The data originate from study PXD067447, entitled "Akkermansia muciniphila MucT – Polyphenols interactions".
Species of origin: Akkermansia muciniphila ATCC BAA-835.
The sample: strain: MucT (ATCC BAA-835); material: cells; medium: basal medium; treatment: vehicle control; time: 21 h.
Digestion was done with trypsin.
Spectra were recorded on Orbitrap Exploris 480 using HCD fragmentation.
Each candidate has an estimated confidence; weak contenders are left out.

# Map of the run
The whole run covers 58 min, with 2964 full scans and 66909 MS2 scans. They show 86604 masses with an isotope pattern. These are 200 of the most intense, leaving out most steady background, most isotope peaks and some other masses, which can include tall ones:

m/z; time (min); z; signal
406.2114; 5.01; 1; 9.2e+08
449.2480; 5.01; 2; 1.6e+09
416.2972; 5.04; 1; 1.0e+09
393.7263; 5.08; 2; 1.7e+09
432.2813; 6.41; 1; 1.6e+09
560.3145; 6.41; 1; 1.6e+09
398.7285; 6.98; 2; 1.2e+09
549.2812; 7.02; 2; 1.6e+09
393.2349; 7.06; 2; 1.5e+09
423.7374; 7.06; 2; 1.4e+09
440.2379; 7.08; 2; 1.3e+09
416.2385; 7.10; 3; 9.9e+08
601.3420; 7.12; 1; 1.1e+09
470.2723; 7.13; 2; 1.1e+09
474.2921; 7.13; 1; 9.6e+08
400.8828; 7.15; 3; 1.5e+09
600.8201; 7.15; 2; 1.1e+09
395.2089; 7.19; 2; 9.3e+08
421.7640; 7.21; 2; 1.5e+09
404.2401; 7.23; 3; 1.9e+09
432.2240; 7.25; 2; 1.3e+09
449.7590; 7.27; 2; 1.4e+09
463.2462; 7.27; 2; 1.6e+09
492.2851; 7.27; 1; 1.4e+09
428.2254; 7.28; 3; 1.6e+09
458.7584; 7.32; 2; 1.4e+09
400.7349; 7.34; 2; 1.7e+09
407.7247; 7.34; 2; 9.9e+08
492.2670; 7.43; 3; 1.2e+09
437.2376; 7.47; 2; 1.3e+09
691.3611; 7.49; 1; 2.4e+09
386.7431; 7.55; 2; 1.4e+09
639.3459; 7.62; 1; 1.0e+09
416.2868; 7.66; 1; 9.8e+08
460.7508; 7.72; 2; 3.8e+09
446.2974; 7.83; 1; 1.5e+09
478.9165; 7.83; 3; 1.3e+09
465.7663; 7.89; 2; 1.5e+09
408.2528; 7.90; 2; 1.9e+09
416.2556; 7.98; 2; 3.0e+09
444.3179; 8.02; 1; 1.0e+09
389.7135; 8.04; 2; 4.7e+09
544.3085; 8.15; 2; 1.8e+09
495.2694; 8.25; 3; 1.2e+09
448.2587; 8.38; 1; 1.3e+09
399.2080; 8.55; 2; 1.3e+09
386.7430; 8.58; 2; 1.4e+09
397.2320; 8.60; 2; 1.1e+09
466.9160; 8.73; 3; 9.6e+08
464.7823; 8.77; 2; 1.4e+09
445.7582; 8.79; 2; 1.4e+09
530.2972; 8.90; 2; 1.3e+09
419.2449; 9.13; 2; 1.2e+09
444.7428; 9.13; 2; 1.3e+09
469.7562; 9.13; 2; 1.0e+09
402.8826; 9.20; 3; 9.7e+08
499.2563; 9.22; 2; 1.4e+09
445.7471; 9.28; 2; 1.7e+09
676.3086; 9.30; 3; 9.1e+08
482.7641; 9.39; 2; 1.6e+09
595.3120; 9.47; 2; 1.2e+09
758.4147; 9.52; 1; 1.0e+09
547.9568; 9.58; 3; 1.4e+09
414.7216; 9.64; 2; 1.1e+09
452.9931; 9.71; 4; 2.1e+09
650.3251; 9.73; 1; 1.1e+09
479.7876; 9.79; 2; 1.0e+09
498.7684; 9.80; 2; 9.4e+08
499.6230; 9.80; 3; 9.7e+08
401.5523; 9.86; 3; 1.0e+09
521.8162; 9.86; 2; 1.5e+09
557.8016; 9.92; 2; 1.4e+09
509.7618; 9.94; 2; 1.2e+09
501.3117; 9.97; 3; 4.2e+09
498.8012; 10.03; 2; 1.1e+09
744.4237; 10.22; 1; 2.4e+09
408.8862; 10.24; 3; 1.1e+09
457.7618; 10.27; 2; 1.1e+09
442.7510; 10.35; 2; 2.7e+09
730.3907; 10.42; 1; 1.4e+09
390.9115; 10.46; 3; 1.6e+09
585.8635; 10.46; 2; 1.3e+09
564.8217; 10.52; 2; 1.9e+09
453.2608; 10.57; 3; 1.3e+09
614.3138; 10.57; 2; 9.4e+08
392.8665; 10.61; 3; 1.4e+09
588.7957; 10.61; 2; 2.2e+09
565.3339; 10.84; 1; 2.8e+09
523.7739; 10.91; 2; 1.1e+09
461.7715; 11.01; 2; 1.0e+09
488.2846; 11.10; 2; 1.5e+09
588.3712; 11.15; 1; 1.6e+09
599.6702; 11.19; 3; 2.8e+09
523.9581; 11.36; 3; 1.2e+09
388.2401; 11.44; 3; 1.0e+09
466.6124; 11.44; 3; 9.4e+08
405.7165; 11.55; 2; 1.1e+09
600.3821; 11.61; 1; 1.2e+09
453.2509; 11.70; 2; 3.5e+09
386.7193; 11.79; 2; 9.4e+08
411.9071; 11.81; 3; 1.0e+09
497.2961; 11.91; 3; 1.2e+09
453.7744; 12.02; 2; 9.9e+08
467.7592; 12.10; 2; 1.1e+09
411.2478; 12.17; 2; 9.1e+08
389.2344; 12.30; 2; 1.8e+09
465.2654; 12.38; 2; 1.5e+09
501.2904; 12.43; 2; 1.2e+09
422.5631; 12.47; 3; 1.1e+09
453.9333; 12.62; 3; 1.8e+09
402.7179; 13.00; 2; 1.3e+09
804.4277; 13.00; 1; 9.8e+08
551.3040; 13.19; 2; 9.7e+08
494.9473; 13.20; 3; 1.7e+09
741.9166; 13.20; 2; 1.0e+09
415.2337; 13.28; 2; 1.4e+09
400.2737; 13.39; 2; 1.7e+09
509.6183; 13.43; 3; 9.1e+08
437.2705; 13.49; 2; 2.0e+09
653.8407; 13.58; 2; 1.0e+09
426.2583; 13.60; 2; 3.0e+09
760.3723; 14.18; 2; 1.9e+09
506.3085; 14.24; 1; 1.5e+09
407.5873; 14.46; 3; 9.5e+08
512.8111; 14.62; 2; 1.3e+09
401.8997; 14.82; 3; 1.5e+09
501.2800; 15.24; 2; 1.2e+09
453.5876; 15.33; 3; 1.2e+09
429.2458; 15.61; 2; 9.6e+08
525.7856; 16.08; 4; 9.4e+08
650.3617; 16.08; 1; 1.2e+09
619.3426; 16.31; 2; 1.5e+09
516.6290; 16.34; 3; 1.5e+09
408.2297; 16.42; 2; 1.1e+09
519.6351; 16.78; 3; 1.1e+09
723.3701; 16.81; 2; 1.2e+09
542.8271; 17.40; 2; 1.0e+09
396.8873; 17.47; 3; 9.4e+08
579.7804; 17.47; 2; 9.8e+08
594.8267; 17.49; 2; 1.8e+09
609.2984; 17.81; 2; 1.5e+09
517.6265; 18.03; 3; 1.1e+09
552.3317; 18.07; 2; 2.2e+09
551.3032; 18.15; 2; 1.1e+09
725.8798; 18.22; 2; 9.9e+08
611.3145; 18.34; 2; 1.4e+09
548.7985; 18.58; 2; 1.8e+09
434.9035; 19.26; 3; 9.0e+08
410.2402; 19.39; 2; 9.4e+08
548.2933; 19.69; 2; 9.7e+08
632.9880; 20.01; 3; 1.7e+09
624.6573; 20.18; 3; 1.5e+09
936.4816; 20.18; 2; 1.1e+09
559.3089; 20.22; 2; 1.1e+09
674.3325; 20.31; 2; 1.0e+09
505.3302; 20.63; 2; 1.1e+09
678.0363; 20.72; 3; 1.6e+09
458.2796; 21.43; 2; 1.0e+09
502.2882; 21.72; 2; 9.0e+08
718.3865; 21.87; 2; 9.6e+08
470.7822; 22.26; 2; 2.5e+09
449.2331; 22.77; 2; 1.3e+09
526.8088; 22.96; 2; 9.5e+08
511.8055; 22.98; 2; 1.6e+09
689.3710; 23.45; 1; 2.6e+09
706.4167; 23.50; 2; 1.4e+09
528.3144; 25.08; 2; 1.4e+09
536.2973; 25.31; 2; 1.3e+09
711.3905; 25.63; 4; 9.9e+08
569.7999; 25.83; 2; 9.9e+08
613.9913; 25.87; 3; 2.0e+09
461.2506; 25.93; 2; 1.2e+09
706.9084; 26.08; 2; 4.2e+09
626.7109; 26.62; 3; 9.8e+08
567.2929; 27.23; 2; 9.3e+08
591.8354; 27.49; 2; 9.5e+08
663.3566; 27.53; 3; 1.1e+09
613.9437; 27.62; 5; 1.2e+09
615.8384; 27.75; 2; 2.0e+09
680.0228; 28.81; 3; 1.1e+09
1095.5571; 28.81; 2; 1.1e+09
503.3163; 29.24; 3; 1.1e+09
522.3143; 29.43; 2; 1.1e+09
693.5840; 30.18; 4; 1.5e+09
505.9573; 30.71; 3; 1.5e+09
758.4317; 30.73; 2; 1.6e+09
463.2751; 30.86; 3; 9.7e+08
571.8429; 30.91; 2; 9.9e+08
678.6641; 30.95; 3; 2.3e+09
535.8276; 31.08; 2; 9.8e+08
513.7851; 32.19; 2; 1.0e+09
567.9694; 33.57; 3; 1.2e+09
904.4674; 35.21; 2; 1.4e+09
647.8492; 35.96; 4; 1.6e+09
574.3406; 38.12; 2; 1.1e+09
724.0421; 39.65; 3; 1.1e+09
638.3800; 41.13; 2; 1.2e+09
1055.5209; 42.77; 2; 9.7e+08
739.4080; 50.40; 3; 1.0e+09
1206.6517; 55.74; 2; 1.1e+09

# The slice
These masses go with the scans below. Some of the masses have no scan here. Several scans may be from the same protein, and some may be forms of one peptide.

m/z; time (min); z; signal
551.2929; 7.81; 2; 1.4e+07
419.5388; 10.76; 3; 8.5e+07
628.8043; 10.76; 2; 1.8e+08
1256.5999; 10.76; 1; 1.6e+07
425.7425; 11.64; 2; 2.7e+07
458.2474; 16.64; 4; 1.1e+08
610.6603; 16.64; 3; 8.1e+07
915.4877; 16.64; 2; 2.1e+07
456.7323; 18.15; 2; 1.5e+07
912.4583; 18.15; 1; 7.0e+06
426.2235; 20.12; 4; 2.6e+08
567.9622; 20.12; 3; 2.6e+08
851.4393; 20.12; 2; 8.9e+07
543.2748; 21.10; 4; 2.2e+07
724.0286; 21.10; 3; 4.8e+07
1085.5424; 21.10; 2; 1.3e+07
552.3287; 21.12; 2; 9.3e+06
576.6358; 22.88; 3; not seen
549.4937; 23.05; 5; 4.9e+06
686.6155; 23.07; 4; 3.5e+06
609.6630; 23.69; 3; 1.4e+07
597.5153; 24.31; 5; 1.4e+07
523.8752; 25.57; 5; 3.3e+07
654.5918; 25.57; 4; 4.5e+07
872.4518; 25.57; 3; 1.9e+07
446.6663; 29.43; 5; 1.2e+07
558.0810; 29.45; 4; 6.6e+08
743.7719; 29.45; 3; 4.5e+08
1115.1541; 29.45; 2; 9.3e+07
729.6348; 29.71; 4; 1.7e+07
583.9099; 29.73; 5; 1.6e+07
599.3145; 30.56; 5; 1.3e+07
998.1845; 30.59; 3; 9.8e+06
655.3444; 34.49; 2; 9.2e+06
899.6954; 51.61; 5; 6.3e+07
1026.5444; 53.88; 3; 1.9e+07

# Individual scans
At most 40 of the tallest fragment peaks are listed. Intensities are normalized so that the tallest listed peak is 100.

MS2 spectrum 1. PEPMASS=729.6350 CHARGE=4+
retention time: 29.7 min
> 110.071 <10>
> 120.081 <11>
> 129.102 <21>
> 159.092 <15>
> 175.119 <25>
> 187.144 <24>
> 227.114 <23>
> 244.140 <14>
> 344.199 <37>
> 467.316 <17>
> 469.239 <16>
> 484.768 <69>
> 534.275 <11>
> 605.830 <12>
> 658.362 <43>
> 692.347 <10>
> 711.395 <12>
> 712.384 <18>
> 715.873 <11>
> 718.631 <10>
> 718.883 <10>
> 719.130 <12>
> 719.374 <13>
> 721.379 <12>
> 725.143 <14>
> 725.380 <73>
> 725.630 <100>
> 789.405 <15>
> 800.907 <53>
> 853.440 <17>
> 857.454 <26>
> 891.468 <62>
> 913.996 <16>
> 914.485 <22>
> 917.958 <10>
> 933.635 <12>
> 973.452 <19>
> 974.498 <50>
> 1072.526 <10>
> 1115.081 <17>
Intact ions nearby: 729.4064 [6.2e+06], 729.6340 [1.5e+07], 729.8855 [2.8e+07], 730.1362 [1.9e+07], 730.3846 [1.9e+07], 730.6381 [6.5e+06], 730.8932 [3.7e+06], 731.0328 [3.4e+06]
Candidate: SRPVRKEDLEQFDLIVGMDRENLR (prob. 90%)
Interpreted peaks:
120.081: imm(F)
175.119: y1
227.114: b2-17
244.140: b2
344.199: y5(2+)
484.768: b8(2+)
534.275: b13(3+)
605.830: b10(2+)
658.362: y11(2+)
715.873: y12(2+)
725.380: precursor-17(4+)
725.630: precursor-17(4+) iso1
789.405: y13(2+)
800.907: b13(2+)
853.440: y14(2+)
857.454: b14(2+)
891.468: y22(3+)
913.996: b15(2+)
914.485: b23(3+)
917.958: y15(2+)
973.452: y8-17
974.498: y16(2+)
1072.526: y9-17
1115.081: b19(2+)

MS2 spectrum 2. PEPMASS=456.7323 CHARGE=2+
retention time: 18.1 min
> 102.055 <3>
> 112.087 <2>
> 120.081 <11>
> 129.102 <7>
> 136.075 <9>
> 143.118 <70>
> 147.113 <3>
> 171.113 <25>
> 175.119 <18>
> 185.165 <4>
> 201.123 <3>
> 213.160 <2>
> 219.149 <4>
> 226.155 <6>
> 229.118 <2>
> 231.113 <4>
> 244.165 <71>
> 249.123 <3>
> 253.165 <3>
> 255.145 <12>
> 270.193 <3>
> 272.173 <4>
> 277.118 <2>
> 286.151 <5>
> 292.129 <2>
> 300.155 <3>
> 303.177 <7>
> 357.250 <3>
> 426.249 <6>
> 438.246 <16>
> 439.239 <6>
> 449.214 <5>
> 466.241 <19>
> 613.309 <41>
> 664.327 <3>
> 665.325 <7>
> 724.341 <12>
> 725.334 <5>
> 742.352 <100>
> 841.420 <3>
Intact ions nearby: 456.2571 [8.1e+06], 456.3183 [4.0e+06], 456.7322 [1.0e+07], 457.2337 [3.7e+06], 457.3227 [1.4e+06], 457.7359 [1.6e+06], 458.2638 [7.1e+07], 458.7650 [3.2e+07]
Candidate: AVEFYQR (prob. 99%)
Interpreted peaks:
102.055: imm(E)
112.087: imm(R-17)
120.081: imm(F)
136.075: imm(Y)
143.118: a2
171.113: b2
175.119: y1
201.123: int(VE-28)
229.118: int(VE)
249.123: int(EF-28)
277.118: int(EF)
286.151: y2-17
292.129: int(YQ)
300.155: b3
303.177: y2
449.214: y3-17
466.241: y3
613.309: y4
724.341: y5-18
742.352: y5
841.420: y6

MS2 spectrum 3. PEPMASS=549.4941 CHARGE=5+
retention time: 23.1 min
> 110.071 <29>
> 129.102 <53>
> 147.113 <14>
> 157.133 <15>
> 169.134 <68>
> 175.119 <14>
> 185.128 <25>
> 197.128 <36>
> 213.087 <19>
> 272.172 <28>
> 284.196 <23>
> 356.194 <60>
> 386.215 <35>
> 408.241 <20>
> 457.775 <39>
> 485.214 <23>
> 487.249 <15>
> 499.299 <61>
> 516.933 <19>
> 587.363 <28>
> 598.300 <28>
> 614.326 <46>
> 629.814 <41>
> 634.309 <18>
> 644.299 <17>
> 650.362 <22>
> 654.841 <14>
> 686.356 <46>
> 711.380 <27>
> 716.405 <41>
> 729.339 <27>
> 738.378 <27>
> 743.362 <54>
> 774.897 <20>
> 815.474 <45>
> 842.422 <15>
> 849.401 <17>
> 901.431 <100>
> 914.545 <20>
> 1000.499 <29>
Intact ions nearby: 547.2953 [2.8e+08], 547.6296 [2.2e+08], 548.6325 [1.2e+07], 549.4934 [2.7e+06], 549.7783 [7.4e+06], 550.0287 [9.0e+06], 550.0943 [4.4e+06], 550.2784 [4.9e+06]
Candidate: KLGFKGLAENHPAYERGNIQMELK (prob. 60%); else something unlisted (prob. 40%)
Interpreted peaks:
110.071: imm(H)
129.102: y1-18
147.113: y1
516.933: y13(3+)
774.897: y13(2+)
1000.499: y17(2+)
Probable co-eluting peptide: FAHEIMLAAKSGGGDPDLNPR/4 at m/z 549.78, with y1 175.119, y2 272.172, y3 386.215, b4 485.214, y4 499.299, b5 598.300, y5 614.326, y6 711.380, b6 729.339, b7 842.422

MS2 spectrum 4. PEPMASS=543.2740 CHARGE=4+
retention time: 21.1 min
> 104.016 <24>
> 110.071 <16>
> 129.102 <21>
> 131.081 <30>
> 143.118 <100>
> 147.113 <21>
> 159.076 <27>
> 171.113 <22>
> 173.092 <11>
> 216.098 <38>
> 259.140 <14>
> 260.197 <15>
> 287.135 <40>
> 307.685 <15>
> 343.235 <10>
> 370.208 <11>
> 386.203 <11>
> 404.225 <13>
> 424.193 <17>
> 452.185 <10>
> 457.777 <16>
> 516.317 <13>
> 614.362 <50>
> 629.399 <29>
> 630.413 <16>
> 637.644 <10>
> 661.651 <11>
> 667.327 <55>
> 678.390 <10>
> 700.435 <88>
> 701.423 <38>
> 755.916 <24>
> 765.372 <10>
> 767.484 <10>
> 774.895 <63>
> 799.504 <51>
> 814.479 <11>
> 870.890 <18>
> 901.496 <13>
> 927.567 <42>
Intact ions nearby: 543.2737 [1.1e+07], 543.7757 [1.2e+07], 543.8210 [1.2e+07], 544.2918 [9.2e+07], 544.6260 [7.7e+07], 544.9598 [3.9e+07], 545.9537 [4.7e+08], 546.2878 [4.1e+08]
Candidate: GLAENHPAYERGNIQMELK (prob. 60%); else something unlisted (prob. 40%)
Interpreted peaks:
110.071: imm(H)
129.102: y1-18
143.118: a2
147.113: y1
171.113: b2
260.197: y2
452.185: int(AENH)
667.327: y17(3+)
774.895: y13(2+)
Probable co-eluting peptide: SAGAVAINAIAK/2 at m/z 543.32, with b2 159.076, b3 216.098, b4 287.135, b5 386.203, y5 516.317, y6 629.399, y7 700.435, y8 799.504, y10 927.567

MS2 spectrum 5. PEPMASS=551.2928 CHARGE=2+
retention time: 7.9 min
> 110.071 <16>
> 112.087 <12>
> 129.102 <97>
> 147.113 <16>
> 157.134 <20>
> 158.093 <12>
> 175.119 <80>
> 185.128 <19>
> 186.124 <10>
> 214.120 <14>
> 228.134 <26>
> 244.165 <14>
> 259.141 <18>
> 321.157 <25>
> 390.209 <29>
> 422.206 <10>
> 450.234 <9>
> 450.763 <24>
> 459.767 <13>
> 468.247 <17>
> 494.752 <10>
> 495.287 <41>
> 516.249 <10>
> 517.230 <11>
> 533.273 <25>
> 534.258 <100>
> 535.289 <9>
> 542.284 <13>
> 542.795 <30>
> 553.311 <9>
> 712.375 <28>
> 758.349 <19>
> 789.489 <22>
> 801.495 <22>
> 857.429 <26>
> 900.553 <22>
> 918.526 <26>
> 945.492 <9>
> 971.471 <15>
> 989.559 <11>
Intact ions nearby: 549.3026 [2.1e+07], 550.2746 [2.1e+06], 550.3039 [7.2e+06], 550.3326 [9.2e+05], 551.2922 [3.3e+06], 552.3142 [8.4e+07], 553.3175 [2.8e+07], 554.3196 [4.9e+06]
Candidate: LNVNRDNTR (prob. 95%)
Interpreted peaks:
112.087: imm(R-17)
158.093: y1-17
175.119: y1
228.134: b2
259.141: y2-17
390.209: y3
494.752: y8(2+)
542.284: precursor-18(2+)
712.375: b6
758.349: y6-17
857.429: y7-17
971.471: y8-17

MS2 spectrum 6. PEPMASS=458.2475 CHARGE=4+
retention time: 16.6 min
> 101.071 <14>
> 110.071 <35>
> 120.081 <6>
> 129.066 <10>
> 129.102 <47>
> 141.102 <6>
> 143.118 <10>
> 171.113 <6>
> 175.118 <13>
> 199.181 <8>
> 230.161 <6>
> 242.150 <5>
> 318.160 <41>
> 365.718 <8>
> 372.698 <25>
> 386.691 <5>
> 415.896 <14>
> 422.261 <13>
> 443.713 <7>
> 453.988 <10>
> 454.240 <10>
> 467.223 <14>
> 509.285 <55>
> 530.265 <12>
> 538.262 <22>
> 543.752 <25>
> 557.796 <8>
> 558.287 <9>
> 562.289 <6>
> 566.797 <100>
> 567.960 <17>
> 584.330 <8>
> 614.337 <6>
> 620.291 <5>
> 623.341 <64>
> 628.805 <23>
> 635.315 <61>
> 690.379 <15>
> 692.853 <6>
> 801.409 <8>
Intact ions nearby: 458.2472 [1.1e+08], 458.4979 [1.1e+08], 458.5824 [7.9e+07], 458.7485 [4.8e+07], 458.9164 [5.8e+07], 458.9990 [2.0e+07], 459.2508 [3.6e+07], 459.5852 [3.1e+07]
Candidate: KLGFKGLAENHPAYER (prob. 99%)
Interpreted peaks:
110.071: imm(H)
120.081: imm(F)
141.102: b3-18(2+)
143.118: int(LG-28)
171.113: int(LG)
175.118: y1
242.150: int(GLA)
318.160: y5(2+)
386.691: y6(2+)
443.713: y7(2+)
453.988: precursor-17(4+)
454.240: precursor-17(4+) iso1
467.223: y3
530.265: y14(3+)
538.262: y4
543.752: y9(2+)
567.960: y15(3+)
620.291: y11-17(2+)
628.805: y11(2+)
635.315: y5
692.853: y12(2+)

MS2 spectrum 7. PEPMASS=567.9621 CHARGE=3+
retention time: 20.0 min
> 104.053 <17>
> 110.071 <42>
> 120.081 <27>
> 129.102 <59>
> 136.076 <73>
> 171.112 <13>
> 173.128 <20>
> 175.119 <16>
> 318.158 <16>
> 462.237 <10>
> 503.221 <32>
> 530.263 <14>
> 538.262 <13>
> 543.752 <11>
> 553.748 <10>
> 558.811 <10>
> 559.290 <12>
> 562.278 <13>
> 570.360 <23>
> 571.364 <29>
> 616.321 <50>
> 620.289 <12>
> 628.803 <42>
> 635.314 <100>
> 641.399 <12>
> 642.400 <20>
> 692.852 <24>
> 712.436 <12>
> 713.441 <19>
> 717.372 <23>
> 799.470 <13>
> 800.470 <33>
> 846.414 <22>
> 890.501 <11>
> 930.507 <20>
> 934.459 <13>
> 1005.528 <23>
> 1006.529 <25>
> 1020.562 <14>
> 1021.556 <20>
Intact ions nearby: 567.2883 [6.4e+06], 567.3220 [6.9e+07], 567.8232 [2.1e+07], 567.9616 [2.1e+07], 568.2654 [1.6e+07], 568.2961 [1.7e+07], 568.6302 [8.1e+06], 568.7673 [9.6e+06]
Relative to scan 6, this peptide measures about 128.10 Da lighter. The peaks in common include that scan's y1, y4, y5, y5(2+), y9(2+), y11(2+), y12(2+) and y14(3+).
Candidate: LGFKGLAENHPAYER (prob. 99%)
Interpreted peaks:
110.071: imm(H)
120.081: imm(F)
136.076: imm(Y)
171.112: b2
175.119: y1
318.158: y5(2+)
462.237: y12(3+)
530.263: y14(3+)
538.262: y4
543.752: y9(2+)
620.289: y11-17(2+)
628.803: y11(2+)
635.314: y5
692.852: y12(2+)
930.507: b9

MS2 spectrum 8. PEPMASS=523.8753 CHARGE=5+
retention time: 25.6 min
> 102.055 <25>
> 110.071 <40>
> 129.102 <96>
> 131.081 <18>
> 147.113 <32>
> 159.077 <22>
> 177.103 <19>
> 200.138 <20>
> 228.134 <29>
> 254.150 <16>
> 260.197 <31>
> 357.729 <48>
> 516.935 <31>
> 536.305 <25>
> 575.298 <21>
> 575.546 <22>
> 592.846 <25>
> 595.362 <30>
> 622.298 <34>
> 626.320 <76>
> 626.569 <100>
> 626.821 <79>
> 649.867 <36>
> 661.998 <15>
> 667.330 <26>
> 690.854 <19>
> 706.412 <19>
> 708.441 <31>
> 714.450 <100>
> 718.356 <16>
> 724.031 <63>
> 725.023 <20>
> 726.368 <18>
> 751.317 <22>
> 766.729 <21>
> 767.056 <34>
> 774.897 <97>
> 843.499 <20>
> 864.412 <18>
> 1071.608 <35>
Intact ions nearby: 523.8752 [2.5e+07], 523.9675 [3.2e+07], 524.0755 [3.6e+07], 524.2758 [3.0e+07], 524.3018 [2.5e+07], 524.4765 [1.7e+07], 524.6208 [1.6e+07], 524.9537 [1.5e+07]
Candidate: LGFKGLAENHPAYERGNIQMELK (prob. 90%)
Interpreted peaks:
102.055: imm(E)
110.071: imm(H)
129.102: y1-18
147.113: y1
260.197: y2
516.935: y13(3+)
667.330: y17(3+)
690.854: y11(2+)
724.031: y19(3+)
726.368: y12(2+)
766.729: y20(3+)
774.897: y13(2+)

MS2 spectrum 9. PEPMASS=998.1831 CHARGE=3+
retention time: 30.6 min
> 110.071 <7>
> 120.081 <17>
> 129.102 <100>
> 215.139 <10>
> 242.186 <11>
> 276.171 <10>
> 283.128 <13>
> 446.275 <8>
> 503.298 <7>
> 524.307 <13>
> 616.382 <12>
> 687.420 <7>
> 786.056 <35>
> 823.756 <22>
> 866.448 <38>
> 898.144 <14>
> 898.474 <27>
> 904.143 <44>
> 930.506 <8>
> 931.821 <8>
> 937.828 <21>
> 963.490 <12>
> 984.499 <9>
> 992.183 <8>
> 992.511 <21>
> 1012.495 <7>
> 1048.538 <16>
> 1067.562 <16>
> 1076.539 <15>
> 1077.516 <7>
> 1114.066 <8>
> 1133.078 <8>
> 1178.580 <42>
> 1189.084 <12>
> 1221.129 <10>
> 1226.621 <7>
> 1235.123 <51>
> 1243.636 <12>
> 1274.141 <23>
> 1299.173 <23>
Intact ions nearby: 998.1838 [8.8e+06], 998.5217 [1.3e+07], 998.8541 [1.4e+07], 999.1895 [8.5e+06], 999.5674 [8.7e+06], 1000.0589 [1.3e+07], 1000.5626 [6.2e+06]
Against scan 7, the neutral mass is about 1290.66 Da heavier. Recurring here: scan 7's b9. Moved by the same mass, divided by the ion's charge: that scan's y5(2+) to 963.490 (y16(2+) here), y9(2+) to 1189.084 (y20(2+) here), y11(2+) to 1274.141 (y22(2+) here).
Candidate: LGFKGLAENHPAYERGNIQMELKITY (prob. 99%)
Interpreted peaks:
110.071: imm(H)
120.081: imm(F)
215.139: int(IT)
242.186: int(LK)
276.171: int(FK)
283.128: y2
446.275: b4
503.298: b5
524.307: y4
616.382: b6
687.420: b7
930.506: b9
963.490: y16(2+)
984.499: b18(2+)
992.183: precursor-18(3+)
992.511: precursor-17(3+)
1048.538: b19(2+)
1067.562: b10
1114.066: b20(2+)
1178.580: b21(2+)
1189.084: y20(2+)
1226.621: b22-17(2+)
1235.123: b22(2+)
1274.141: y22(2+)
1299.173: b23(2+)

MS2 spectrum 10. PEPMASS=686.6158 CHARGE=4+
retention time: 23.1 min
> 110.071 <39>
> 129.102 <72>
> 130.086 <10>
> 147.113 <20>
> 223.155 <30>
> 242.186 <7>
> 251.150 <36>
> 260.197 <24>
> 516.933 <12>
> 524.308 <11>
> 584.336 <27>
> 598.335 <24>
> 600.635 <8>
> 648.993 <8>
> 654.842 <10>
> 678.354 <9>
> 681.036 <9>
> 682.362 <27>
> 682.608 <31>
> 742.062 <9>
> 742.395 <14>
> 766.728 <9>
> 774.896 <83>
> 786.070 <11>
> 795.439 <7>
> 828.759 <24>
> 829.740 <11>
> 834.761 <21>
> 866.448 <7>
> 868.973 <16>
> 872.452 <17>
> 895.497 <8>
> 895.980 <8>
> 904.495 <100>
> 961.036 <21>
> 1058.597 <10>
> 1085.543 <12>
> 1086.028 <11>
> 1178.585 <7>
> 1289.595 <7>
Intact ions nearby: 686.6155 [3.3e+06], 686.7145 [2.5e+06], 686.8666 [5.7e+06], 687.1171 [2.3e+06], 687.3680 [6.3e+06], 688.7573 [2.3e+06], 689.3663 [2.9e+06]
Against scan 8, this peptide measures about 128.09 Da heavier. Shared peaks include that scan's y1, y2, y13(2+), y13(3+) and y20(3+).
Candidate: KLGFKGLAENHPAYERGNIQMELK (prob. 90%)
Interpreted peaks:
110.071: imm(H)
129.102: y1-18
130.086: y1-17
147.113: y1
242.186: b2
260.197: y2
516.933: y13(3+)
598.335: b11(2+)
600.635: y15(3+)
682.362: precursor-17(4+)
682.608: precursor-17(4+) iso1
742.062: b20(3+)
742.395: b20(3+) iso1
766.728: y20(3+)
774.896: y13(2+)
828.759: b22(3+)
834.761: y22(3+)
866.448: b23(3+)
872.452: y23(3+)
1058.597: b10
1085.543: y19(2+)

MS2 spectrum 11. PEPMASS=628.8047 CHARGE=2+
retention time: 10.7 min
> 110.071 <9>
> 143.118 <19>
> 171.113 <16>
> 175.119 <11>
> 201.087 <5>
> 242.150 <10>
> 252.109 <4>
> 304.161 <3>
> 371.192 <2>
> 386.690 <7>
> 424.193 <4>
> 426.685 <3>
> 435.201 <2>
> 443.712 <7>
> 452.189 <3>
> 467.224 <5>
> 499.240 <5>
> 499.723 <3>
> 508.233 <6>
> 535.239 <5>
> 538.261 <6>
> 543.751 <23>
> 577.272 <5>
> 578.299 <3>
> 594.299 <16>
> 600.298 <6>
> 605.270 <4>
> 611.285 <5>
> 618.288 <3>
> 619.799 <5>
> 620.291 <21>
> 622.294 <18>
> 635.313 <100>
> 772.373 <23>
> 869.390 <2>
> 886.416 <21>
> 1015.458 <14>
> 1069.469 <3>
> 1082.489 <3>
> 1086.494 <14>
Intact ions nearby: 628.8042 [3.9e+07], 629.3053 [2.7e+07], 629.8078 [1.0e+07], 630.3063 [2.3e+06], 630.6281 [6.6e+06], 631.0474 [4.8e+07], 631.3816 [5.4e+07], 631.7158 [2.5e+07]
Against scan 7, the neutral mass is about 445.27 Da lighter. Shared peaks include that scan's y1, y4, y5 and y9(2+).
Candidate: GLAENHPAYER (prob. 99%)
Interpreted peaks:
110.071: imm(H)
143.118: a2
171.113: b2
175.119: y1
201.087: int(AE)
242.150: b3
252.109: int(NH)
304.161: y2
371.192: b4
386.690: y6(2+)
435.201: y7-17(2+)
443.712: y7(2+)
452.189: int(AENH)
467.224: y3
499.723: y8-17(2+)
508.233: y8(2+)
535.239: y9-17(2+)
538.261: y4
543.751: y9(2+)
594.299: a6
600.298: y10(2+)
605.270: b6-17
618.288: y5-17
619.799: precursor-18(2+)
620.291: precursor-17(2+)
622.294: b6
635.313: y5
772.373: y6
869.390: y7-17
886.416: y7
1015.458: y8
1069.469: y9-17
1082.489: b10
1086.494: y9

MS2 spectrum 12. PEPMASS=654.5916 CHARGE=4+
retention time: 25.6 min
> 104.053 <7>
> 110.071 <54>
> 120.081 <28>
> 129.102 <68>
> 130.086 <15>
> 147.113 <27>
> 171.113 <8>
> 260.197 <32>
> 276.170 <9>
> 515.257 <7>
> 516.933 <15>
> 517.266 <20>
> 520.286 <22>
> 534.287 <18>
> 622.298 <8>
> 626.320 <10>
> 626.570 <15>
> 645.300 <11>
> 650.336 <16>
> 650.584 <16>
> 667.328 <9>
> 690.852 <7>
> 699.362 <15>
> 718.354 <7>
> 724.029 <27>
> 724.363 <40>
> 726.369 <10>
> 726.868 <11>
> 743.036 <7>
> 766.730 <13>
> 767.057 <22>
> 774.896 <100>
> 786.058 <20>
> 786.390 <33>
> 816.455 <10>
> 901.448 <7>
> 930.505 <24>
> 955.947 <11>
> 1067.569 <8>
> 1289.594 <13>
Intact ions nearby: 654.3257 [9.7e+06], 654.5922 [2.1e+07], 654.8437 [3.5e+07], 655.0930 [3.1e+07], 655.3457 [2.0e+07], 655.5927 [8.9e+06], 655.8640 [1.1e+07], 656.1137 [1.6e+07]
Same neutral mass as scan 8, in a different charge state and at about the same time. Recurring here: scan 8's y2, y11(2+), y12(2+), y13(2+), y13(3+), y17(3+), y19(3+) and y20(3+).
Candidate: LGFKGLAENHPAYERGNIQMELK (prob. 99%)
Interpreted peaks:
104.053: imm(M)
110.071: imm(H)
120.081: imm(F)
129.102: y1-18
130.086: y1-17
147.113: y1
171.113: b2
260.197: y2
276.170: int(FK)
516.933: y13(3+)
517.266: y13(3+) iso1
534.287: b10(2+)
626.320: y22(4+)
626.570: y22(4+) iso1
650.336: precursor-17(4+)
650.584: precursor-17(4+) iso1
667.328: y17(3+)
690.852: y11(2+)
699.362: b19(3+)
724.029: y19(3+)
724.363: y19(3+) iso1
726.369: y12(2+)
726.868: y12(2+) iso1
743.036: b20(3+)
766.730: y20(3+)
774.896: y13(2+)
786.058: b21(3+)
786.390: b21(3+) iso1
816.455: b8
930.505: b9
1067.569: b10

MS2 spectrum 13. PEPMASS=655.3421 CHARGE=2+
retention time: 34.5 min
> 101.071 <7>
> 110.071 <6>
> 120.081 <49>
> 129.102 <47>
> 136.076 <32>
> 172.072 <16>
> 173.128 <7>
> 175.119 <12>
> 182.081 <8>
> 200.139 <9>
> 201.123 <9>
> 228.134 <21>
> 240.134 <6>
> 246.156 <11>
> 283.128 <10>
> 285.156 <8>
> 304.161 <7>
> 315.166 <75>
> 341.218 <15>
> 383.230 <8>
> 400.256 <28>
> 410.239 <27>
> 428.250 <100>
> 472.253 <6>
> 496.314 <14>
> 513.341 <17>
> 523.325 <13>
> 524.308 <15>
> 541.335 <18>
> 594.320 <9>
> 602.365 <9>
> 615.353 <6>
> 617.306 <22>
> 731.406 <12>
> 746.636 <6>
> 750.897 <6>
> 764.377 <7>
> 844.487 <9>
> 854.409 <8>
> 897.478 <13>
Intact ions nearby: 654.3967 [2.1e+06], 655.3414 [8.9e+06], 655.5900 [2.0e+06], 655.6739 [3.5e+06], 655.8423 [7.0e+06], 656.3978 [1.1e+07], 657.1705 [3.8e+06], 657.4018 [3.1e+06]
Candidate: GNIQMELKITY (prob. 90%)
Interpreted peaks:
101.071: imm(Q)
136.076: imm(Y)
172.072: b2
182.081: y1
283.128: y2
285.156: b3
524.308: y4
897.478: y7

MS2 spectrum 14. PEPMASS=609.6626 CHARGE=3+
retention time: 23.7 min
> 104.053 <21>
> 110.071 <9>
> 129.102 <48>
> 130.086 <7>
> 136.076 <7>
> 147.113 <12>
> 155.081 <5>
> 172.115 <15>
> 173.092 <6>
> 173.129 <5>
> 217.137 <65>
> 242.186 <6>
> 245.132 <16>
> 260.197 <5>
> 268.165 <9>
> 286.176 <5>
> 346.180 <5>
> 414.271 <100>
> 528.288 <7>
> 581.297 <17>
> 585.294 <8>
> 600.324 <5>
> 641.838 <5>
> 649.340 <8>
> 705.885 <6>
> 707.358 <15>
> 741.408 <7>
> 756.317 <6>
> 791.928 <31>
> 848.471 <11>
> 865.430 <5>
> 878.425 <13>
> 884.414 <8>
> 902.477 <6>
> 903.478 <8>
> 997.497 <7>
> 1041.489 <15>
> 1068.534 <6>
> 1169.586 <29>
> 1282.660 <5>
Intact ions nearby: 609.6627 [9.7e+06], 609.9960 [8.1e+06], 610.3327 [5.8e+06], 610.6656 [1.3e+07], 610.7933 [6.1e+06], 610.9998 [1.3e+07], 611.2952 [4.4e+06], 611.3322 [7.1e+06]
Candidate: MLTALKKYGYEDPGLK (prob. 99%)
Interpreted peaks:
104.053: imm(M)
129.102: y1-18
130.086: y1-17
136.076: imm(Y)
147.113: y1
155.081: int(PG)
173.092: int(TA)
217.137: a2
242.186: y2-18
245.132: b2
260.197: y2
268.165: int(PGL)
286.176: int(LTA)
346.180: b3
414.271: y4
528.288: y14(3+)
585.294: y10(2+)
649.340: y11(2+)
705.885: y12(2+)
707.358: b12(2+)
741.408: y13(2+)
791.928: y14(2+)
848.471: y15(2+)
878.425: y8
1041.489: y9
1169.586: y10

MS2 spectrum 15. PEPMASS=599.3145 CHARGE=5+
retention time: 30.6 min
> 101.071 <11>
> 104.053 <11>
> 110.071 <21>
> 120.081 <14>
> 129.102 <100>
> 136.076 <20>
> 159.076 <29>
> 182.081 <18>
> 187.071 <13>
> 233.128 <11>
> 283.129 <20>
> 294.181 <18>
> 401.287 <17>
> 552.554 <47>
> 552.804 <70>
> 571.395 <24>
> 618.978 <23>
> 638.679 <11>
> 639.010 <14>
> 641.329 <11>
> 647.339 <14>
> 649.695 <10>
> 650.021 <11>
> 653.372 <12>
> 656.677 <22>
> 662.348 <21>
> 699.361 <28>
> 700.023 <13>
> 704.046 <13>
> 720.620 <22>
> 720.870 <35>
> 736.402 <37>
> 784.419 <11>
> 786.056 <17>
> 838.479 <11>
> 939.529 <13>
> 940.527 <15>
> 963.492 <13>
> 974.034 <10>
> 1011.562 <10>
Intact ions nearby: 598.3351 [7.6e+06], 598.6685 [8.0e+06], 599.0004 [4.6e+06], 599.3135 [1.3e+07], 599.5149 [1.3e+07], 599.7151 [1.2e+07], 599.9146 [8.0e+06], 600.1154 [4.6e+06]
Compared with scan 12, this peptide measures about 377.20 Da heavier. The peaks in common include scan 12's b19(3+) and b21(3+). Shifted by that mass, divided by the ion's charge: that scan's y13(2+) to 963.492 (y16(2+) here).
Candidate: LGFKGLAENHPAYERGNIQMELKITY (prob. 90%)
Interpreted peaks:
101.071: imm(Q)
104.053: imm(M)
110.071: imm(H)
120.081: imm(F)
136.076: imm(Y)
182.081: y1
283.129: y2
618.978: b17(3+)
656.677: b18(3+)
699.361: b19(3+)
786.056: b21(3+)
963.492: y16(2+)

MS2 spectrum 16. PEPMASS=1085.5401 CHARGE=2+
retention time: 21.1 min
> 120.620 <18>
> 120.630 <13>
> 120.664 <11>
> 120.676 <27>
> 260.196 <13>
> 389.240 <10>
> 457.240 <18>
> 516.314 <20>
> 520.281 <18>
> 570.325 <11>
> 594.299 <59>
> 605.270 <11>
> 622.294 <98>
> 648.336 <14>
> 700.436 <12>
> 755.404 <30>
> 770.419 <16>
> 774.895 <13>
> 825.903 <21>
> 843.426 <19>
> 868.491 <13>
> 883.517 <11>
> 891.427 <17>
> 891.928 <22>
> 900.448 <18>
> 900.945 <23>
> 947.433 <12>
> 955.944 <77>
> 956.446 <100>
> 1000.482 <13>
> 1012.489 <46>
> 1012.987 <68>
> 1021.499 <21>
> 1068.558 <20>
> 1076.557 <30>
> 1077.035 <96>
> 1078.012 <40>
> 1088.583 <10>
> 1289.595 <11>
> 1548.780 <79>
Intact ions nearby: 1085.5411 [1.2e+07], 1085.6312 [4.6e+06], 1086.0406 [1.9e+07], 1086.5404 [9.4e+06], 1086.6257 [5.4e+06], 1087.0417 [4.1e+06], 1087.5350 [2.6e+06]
Against scan 12, this peptide measures about 445.27 Da lighter. The peaks in common include scan 12's y2 and y13(2+). Shifted by that mass: scan 12's b10 to 622.294 (b6 here).
Candidate: GLAENHPAYERGNIQMELK (prob. 99%)
Interpreted peaks:
260.196: y2
389.240: y3
520.281: y4
594.299: a6
605.270: b6-17
622.294: b6
648.336: y5
774.895: y13(2+)
825.903: b15(2+)
843.426: y14(2+)
891.427: b16(2+)
891.928: y15-17(2+)
900.448: y15(2+)
900.945: y15(2+) iso1
947.433: b17-17(2+)
955.944: b17(2+)
956.446: y16-17(2+)
1000.482: y17(2+)
1012.489: b18(2+)
1012.987: b18(2+) iso1
1077.035: precursor-17(2+)
1088.583: y9
1548.780: y13

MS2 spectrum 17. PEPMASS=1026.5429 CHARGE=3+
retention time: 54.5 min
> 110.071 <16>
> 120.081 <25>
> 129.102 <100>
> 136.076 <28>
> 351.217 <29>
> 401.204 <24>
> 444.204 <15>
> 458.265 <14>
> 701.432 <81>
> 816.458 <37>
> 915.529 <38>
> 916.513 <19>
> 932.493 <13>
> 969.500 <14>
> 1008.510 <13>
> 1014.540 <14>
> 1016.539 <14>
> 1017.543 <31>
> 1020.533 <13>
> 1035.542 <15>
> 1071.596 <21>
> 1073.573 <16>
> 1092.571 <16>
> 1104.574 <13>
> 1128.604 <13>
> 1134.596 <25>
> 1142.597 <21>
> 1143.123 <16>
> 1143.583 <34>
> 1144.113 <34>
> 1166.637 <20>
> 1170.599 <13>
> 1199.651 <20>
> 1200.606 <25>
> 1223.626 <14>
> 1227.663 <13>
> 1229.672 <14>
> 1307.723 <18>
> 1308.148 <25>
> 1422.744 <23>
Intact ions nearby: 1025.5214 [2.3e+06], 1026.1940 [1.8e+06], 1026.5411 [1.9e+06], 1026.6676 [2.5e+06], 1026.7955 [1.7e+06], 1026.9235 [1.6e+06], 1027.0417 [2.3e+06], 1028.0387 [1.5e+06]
Candidate: unidentified

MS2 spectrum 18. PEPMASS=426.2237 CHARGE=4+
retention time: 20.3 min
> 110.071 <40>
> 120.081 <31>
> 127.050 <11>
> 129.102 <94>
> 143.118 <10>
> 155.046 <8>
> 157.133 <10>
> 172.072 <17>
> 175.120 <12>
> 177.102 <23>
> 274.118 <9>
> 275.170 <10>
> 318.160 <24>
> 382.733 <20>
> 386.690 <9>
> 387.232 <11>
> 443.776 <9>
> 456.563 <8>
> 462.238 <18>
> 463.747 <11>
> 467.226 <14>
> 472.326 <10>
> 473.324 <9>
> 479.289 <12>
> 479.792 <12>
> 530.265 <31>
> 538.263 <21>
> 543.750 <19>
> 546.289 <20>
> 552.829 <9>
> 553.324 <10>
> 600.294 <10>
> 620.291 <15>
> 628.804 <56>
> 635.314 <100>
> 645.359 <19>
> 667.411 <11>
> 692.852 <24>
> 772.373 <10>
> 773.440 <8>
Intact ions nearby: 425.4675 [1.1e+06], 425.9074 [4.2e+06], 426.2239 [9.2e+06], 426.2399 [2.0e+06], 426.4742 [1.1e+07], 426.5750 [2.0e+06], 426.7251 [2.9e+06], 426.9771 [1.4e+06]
The same neutral mass as scan 7, at another charge and at about the same time. Shared peaks include scan 7's y4, y5, y5(2+), y9(2+), y11(2+), y12(2+), y12(3+) and y14(3+).
Candidate: LGFKGLAENHPAYER (prob. 99%)
Interpreted peaks:
110.071: imm(H)
120.081: imm(F)
143.118: a2
175.120: y1
318.160: y5(2+)
386.690: y6(2+)
462.238: y12(3+)
467.226: y3
530.265: y14(3+)
538.263: y4
543.750: y9(2+)
600.294: y10(2+)
620.291: y11-17(2+)
628.804: y11(2+)
635.314: y5
692.852: y12(2+)
772.373: y6

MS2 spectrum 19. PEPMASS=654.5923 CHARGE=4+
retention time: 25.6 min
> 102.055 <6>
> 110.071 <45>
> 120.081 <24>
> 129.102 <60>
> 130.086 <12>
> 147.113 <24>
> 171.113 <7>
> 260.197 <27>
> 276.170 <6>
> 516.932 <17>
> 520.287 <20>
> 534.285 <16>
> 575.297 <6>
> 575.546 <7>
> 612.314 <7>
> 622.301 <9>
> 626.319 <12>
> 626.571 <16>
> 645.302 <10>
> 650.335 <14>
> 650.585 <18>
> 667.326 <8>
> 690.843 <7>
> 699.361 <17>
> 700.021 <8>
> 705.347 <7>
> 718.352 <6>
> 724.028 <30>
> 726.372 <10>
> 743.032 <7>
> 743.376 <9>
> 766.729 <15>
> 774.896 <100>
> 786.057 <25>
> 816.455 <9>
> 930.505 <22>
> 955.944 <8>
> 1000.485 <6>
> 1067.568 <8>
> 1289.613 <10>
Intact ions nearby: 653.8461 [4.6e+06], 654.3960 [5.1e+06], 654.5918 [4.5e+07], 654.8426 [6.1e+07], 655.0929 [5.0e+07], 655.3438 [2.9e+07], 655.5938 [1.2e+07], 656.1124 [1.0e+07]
Same neutral mass as scan 8, at another charge and at about the same time. The peaks in common include that scan's y2, y11(2+), y12(2+), y13(2+), y13(3+), y17(3+), y19(3+) and y20(3+).
Candidate: LGFKGLAENHPAYERGNIQMELK (prob. 99%)
Interpreted peaks:
102.055: imm(E)
110.071: imm(H)
120.081: imm(F)
129.102: y1-18
130.086: y1-17
147.113: y1
171.113: b2
260.197: y2
276.170: int(FK)
516.932: y13(3+)
534.285: b10(2+)
575.297: y20(4+)
575.546: y20(4+) iso1
626.319: y22(4+)
626.571: y22(4+) iso1
650.335: precursor-17(4+)
650.585: precursor-17(4+) iso1
667.326: y17(3+)
690.843: y11(2+)
699.361: b19(3+)
724.028: y19(3+)
726.372: y12(2+)
766.729: y20(3+)
774.896: y13(2+)
786.057: b21(3+)
816.455: b8
930.505: b9
1000.485: y17(2+)
1067.568: b10

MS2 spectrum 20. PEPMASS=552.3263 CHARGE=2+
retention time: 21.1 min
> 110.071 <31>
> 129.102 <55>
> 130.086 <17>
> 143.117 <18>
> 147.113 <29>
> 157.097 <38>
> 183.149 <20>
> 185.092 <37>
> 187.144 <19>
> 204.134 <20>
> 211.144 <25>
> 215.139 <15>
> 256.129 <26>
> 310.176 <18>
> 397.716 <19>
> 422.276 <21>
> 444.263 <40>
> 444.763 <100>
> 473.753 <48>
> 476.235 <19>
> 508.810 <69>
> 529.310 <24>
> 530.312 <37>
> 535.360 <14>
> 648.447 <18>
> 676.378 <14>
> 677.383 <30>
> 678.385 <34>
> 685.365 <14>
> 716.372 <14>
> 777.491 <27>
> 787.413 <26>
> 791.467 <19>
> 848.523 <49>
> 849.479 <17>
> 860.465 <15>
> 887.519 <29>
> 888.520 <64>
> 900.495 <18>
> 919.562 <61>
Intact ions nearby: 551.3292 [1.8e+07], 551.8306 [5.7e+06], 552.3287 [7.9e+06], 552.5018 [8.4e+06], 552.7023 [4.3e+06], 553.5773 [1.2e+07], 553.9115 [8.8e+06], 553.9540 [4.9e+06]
Candidate: SPAAEIIFKK (prob. 99%)
Interpreted peaks:
129.102: y1-18
130.086: y1-17
147.113: y1
157.097: a2
185.092: b2
256.129: b3
422.276: y3
508.810: y9(2+)
535.360: y4
648.447: y5
777.491: y6
848.523: y7
919.562: y8

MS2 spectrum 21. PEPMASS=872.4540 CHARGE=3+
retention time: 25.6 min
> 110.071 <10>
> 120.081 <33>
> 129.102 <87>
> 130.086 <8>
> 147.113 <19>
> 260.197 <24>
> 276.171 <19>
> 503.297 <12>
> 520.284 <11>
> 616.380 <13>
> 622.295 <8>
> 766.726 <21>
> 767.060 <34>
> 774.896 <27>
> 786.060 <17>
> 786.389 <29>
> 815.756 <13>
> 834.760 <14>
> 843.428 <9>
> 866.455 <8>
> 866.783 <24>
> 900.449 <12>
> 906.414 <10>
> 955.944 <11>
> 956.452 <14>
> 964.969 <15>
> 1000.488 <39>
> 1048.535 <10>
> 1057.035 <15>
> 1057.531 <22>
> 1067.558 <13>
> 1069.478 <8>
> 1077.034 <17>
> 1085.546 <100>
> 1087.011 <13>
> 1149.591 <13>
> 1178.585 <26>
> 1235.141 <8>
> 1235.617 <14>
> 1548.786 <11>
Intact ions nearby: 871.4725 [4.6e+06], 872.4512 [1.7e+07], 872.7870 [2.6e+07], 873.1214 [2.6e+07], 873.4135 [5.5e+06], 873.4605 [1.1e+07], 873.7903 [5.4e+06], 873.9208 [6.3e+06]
The same neutral mass as scan 8, at another charge and at about the same time. Shared peaks include scan 8's y1, y2, y13(2+) and y20(3+).
Candidate: LGFKGLAENHPAYERGNIQMELK (prob. 99%)
Interpreted peaks:
110.071: imm(H)
120.081: imm(F)
129.102: y1-18
130.086: y1-17
147.113: y1
260.197: y2
276.171: int(FK)
503.297: b5
520.284: y4
616.380: b6
766.726: y20(3+)
767.060: y20(3+) iso1
774.896: y13(2+)
815.756: y21(3+)
834.760: y22(3+)
843.428: y14(2+)
866.455: precursor-18(3+)
866.783: precursor-17(3+)
900.449: y15(2+)
956.452: y16-17(2+)
964.969: y16(2+)
1000.488: y17(2+)
1048.535: b19(2+)
1057.035: y18(2+)
1057.531: y18(2+) iso1
1067.558: b10
1077.034: y19-17(2+)
1085.546: y19(2+)
1149.591: y20(2+)
1178.585: b21(2+)
1235.141: b22(2+)
1548.786: y13

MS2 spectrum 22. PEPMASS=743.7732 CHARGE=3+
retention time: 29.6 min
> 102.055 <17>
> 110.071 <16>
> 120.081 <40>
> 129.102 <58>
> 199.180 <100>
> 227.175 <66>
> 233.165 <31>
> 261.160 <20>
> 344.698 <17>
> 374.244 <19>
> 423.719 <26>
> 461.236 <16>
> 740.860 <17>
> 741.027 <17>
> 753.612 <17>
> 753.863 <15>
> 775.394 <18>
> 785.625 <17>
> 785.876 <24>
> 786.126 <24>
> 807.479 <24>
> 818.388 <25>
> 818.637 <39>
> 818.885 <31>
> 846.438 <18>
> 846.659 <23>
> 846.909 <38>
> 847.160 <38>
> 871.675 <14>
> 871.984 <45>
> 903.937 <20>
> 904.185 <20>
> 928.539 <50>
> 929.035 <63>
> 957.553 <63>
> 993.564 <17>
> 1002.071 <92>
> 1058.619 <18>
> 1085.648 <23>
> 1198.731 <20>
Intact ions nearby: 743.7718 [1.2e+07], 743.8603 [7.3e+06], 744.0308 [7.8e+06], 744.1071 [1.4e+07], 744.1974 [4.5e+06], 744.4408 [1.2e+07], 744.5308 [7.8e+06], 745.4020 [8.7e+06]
Candidate: ILFLESNTLLKPAIHTYKK (prob. 90%)
Interpreted peaks:
102.055: imm(E)
110.071: imm(H)
120.081: imm(F)
129.102: y1-18
199.180: a2
227.175: b2
261.160: y4-18(2+)
374.244: b3
807.479: y14(2+)
928.539: y16(2+)
929.035: y16(2+) iso1
957.553: y8
993.564: y17-17(2+)
1002.071: y17(2+)
1058.619: y18(2+)
1085.648: y9
1198.731: y10

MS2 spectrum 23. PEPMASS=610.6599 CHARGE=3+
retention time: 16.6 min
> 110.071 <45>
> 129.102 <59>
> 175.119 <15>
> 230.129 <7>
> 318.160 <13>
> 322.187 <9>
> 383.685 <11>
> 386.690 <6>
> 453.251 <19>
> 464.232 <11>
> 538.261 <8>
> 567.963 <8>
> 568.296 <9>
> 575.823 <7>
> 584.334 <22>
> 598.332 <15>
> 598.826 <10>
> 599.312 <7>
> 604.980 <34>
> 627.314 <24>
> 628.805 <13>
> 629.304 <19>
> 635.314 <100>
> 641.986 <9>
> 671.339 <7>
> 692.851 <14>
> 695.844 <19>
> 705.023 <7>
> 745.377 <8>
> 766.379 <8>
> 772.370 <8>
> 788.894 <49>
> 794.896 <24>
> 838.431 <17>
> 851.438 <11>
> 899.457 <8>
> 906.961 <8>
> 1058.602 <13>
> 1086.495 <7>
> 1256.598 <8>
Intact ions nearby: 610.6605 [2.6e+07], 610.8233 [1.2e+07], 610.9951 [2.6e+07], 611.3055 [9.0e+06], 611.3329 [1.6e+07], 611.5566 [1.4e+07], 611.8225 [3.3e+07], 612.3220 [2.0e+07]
Same neutral mass as scan 6, at another charge and at about the same time. Shared peaks include that scan's y1, y4, y5, y5(2+), y6(2+), y11(2+), y12(2+) and y15(3+).
Candidate: KLGFKGLAENHPAYER (prob. 99%)
Interpreted peaks:
110.071: imm(H)
175.119: y1
318.160: y5(2+)
386.690: y6(2+)
538.261: y4
567.963: y15(3+)
568.296: y15(3+) iso1
598.332: b11(2+)
604.980: precursor-17(3+)
628.805: y11(2+)
629.304: y11(2+) iso1
635.314: y5
692.851: y12(2+)
766.379: y13(2+)
772.370: y6
794.896: y14(2+)
851.438: y15(2+)
1058.602: b10
1086.495: y9
1256.598: y11

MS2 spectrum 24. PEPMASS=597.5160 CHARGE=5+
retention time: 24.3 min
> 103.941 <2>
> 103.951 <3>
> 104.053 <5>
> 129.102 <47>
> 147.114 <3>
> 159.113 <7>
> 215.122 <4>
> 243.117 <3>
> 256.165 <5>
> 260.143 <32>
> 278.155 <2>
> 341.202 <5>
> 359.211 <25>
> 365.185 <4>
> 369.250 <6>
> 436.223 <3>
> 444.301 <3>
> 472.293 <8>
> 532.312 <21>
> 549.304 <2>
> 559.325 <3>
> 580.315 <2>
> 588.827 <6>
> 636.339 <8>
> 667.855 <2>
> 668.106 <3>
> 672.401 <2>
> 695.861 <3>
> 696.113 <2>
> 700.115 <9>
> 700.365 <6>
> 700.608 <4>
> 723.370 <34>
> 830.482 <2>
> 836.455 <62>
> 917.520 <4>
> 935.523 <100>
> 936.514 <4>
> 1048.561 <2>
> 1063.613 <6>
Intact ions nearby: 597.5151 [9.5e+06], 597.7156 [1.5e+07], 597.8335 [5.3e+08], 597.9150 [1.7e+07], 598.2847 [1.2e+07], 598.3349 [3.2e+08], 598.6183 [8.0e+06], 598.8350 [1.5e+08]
Candidate: KMLVPLEEGVNGPRGETPVSGAACRLFR (prob. 50%); else something unlisted (prob. 50%)
Interpreted peaks:
104.053: imm(M)
243.117: b2-17
260.143: b2
444.301: a4
472.293: b4
580.315: y11-17(2+)
588.827: y11(2+)
723.370: y14-18(2+)
836.455: y7
Probable co-eluting peptide: MKVLSSLASMK/2 at m/z 597.83, with y1 147.114, y2 278.155, b3 359.211, y3 365.185, y4 436.223, y5 549.304, b5 559.325, y6 636.339, b8 830.482, y9 935.523, y10 1063.613

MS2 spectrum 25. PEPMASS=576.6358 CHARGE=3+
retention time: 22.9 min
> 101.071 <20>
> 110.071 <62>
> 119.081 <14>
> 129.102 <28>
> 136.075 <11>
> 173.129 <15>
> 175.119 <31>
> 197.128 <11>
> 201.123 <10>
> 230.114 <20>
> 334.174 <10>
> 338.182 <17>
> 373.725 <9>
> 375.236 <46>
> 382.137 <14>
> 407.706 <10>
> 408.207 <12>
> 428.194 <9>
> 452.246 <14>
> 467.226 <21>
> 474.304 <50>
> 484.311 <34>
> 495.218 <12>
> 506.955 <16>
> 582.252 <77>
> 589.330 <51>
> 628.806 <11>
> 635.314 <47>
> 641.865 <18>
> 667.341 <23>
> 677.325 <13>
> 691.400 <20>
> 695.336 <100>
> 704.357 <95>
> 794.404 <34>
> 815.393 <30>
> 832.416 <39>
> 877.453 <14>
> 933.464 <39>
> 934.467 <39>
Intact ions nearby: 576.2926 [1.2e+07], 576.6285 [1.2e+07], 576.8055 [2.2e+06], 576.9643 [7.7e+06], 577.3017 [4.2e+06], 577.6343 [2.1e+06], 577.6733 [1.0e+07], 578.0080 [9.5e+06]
Candidate: [+26.0157]-LGFKGLAENHPAYER (prob. 35%); else something unlisted (prob. 65%)
Interpreted peaks:
110.071: imm(H)
136.075: imm(Y)
175.119: y1
197.128: b2
467.226: y3
628.806: y11(2+)
635.314: y5
704.357: b13-17(2+)

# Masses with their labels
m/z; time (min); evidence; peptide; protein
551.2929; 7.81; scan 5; LNVNRDNTR; GCN5-related N-acetyltransferase (B2UPV1)
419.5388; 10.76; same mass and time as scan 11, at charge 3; GLAENHPAYER; Transcriptional regulator, MarR family with acetyltransferase activity (B2UQD2)
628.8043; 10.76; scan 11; GLAENHPAYER; Transcriptional regulator, MarR family with acetyltransferase activity (B2UQD2)
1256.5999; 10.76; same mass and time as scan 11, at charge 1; GLAENHPAYER; Transcriptional regulator, MarR family with acetyltransferase activity (B2UQD2)
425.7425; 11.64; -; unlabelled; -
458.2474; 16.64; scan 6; KLGFKGLAENHPAYER; Transcriptional regulator, MarR family with acetyltransferase activity (B2UQD2)
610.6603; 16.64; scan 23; KLGFKGLAENHPAYER; Transcriptional regulator, MarR family with acetyltransferase activity (B2UQD2)
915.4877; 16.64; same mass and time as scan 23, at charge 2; KLGFKGLAENHPAYER; Transcriptional regulator, MarR family with acetyltransferase activity (B2UQD2)
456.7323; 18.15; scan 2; AVEFYQR; GCN5-related N-acetyltransferase (B2UPV1)
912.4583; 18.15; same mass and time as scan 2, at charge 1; AVEFYQR; GCN5-related N-acetyltransferase (B2UPV1)
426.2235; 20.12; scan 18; LGFKGLAENHPAYER; Transcriptional regulator, MarR family with acetyltransferase activity (B2UQD2)
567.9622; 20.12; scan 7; LGFKGLAENHPAYER; Transcriptional regulator, MarR family with acetyltransferase activity (B2UQD2)
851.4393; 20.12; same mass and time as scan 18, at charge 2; LGFKGLAENHPAYER; Transcriptional regulator, MarR family with acetyltransferase activity (B2UQD2)
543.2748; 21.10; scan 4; GLAENHPAYERGNIQMELK (uncertain); Transcriptional regulator, MarR family with acetyltransferase activity (B2UQD2), if the peptide is right
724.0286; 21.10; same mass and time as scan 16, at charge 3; GLAENHPAYERGNIQMELK; Transcriptional regulator, MarR family with acetyltransferase activity (B2UQD2)
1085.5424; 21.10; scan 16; GLAENHPAYERGNIQMELK; Transcriptional regulator, MarR family with acetyltransferase activity (B2UQD2)
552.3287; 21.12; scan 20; SPAAEIIFKK; Protein tyrosine phosphatase (B2UQ37)
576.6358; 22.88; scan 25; [+26.0157]-LGFKGLAENHPAYER (only a guess); Transcriptional regulator, MarR family with acetyltransferase activity (B2UQD2), if the peptide is right
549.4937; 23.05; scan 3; KLGFKGLAENHPAYERGNIQMELK (uncertain); Transcriptional regulator, MarR family with acetyltransferase activity (B2UQD2), if the peptide is right
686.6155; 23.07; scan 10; KLGFKGLAENHPAYERGNIQMELK; Transcriptional regulator, MarR family with acetyltransferase activity (B2UQD2)
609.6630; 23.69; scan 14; MLTALKKYGYEDPGLK; Protein tyrosine phosphatase (B2UQ37)
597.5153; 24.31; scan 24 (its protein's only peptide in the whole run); KMLVPLEEGVNGPRGETPVSGAACRLFR (only a guess); Sialate O-acetylesterase domain-containing protein (B2ULS4), if the peptide is right (rests on one peptide)
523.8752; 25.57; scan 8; LGFKGLAENHPAYERGNIQMELK; Transcriptional regulator, MarR family with acetyltransferase activity (B2UQD2)
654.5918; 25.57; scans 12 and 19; LGFKGLAENHPAYERGNIQMELK; Transcriptional regulator, MarR family with acetyltransferase activity (B2UQD2)
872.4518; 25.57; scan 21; LGFKGLAENHPAYERGNIQMELK; Transcriptional regulator, MarR family with acetyltransferase activity (B2UQD2)
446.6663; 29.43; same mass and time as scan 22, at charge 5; ILFLESNTLLKPAIHTYKK; Transcriptional regulator, MarR family with acetyltransferase activity (B2UQD2)
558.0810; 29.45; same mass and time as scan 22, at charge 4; ILFLESNTLLKPAIHTYKK; Transcriptional regulator, MarR family with acetyltransferase activity (B2UQD2)
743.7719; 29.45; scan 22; ILFLESNTLLKPAIHTYKK; Transcriptional regulator, MarR family with acetyltransferase activity (B2UQD2)
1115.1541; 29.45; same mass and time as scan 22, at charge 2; ILFLESNTLLKPAIHTYKK; Transcriptional regulator, MarR family with acetyltransferase activity (B2UQD2)
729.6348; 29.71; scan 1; SRPVRKEDLEQFDLIVGMDRENLR; Protein tyrosine phosphatase (B2UQ37)
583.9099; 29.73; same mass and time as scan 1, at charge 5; SRPVRKEDLEQFDLIVGMDRENLR; Protein tyrosine phosphatase (B2UQ37)
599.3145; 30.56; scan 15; LGFKGLAENHPAYERGNIQMELKITY; Transcriptional regulator, MarR family with acetyltransferase activity (B2UQD2)
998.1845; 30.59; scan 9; LGFKGLAENHPAYERGNIQMELKITY; Transcriptional regulator, MarR family with acetyltransferase activity (B2UQD2)
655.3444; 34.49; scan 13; GNIQMELKITY; Transcriptional regulator, MarR family with acetyltransferase activity (B2UQD2)
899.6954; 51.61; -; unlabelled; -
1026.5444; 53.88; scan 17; unlabelled; -

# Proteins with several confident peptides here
- Scans 1, 14 and 20: 3 peptides of Protein tyrosine phosphatase (Amuc_0736, B2UQ37). These scans cover residues 20-29 and 60-99 of its 164 residues.
- Scans 2 and 5: 2 peptides of GCN5-related N-acetyltransferase (Amuc_2172, B2UPV1). These scans cover residues 122-137 of its 166 residues.
- Scans 6, 7, 8, 9, 10, 11, 12, 13, 15, 16, 18, 19, 21, 22 and 23: 9 peptides of Transcriptional regulator, MarR family with acetyltransferase activity (Amuc_0834, B2UQD2). These scans cover residues 274-318 of its 318 residues. Scans 3, 4 and 25 may belong here too.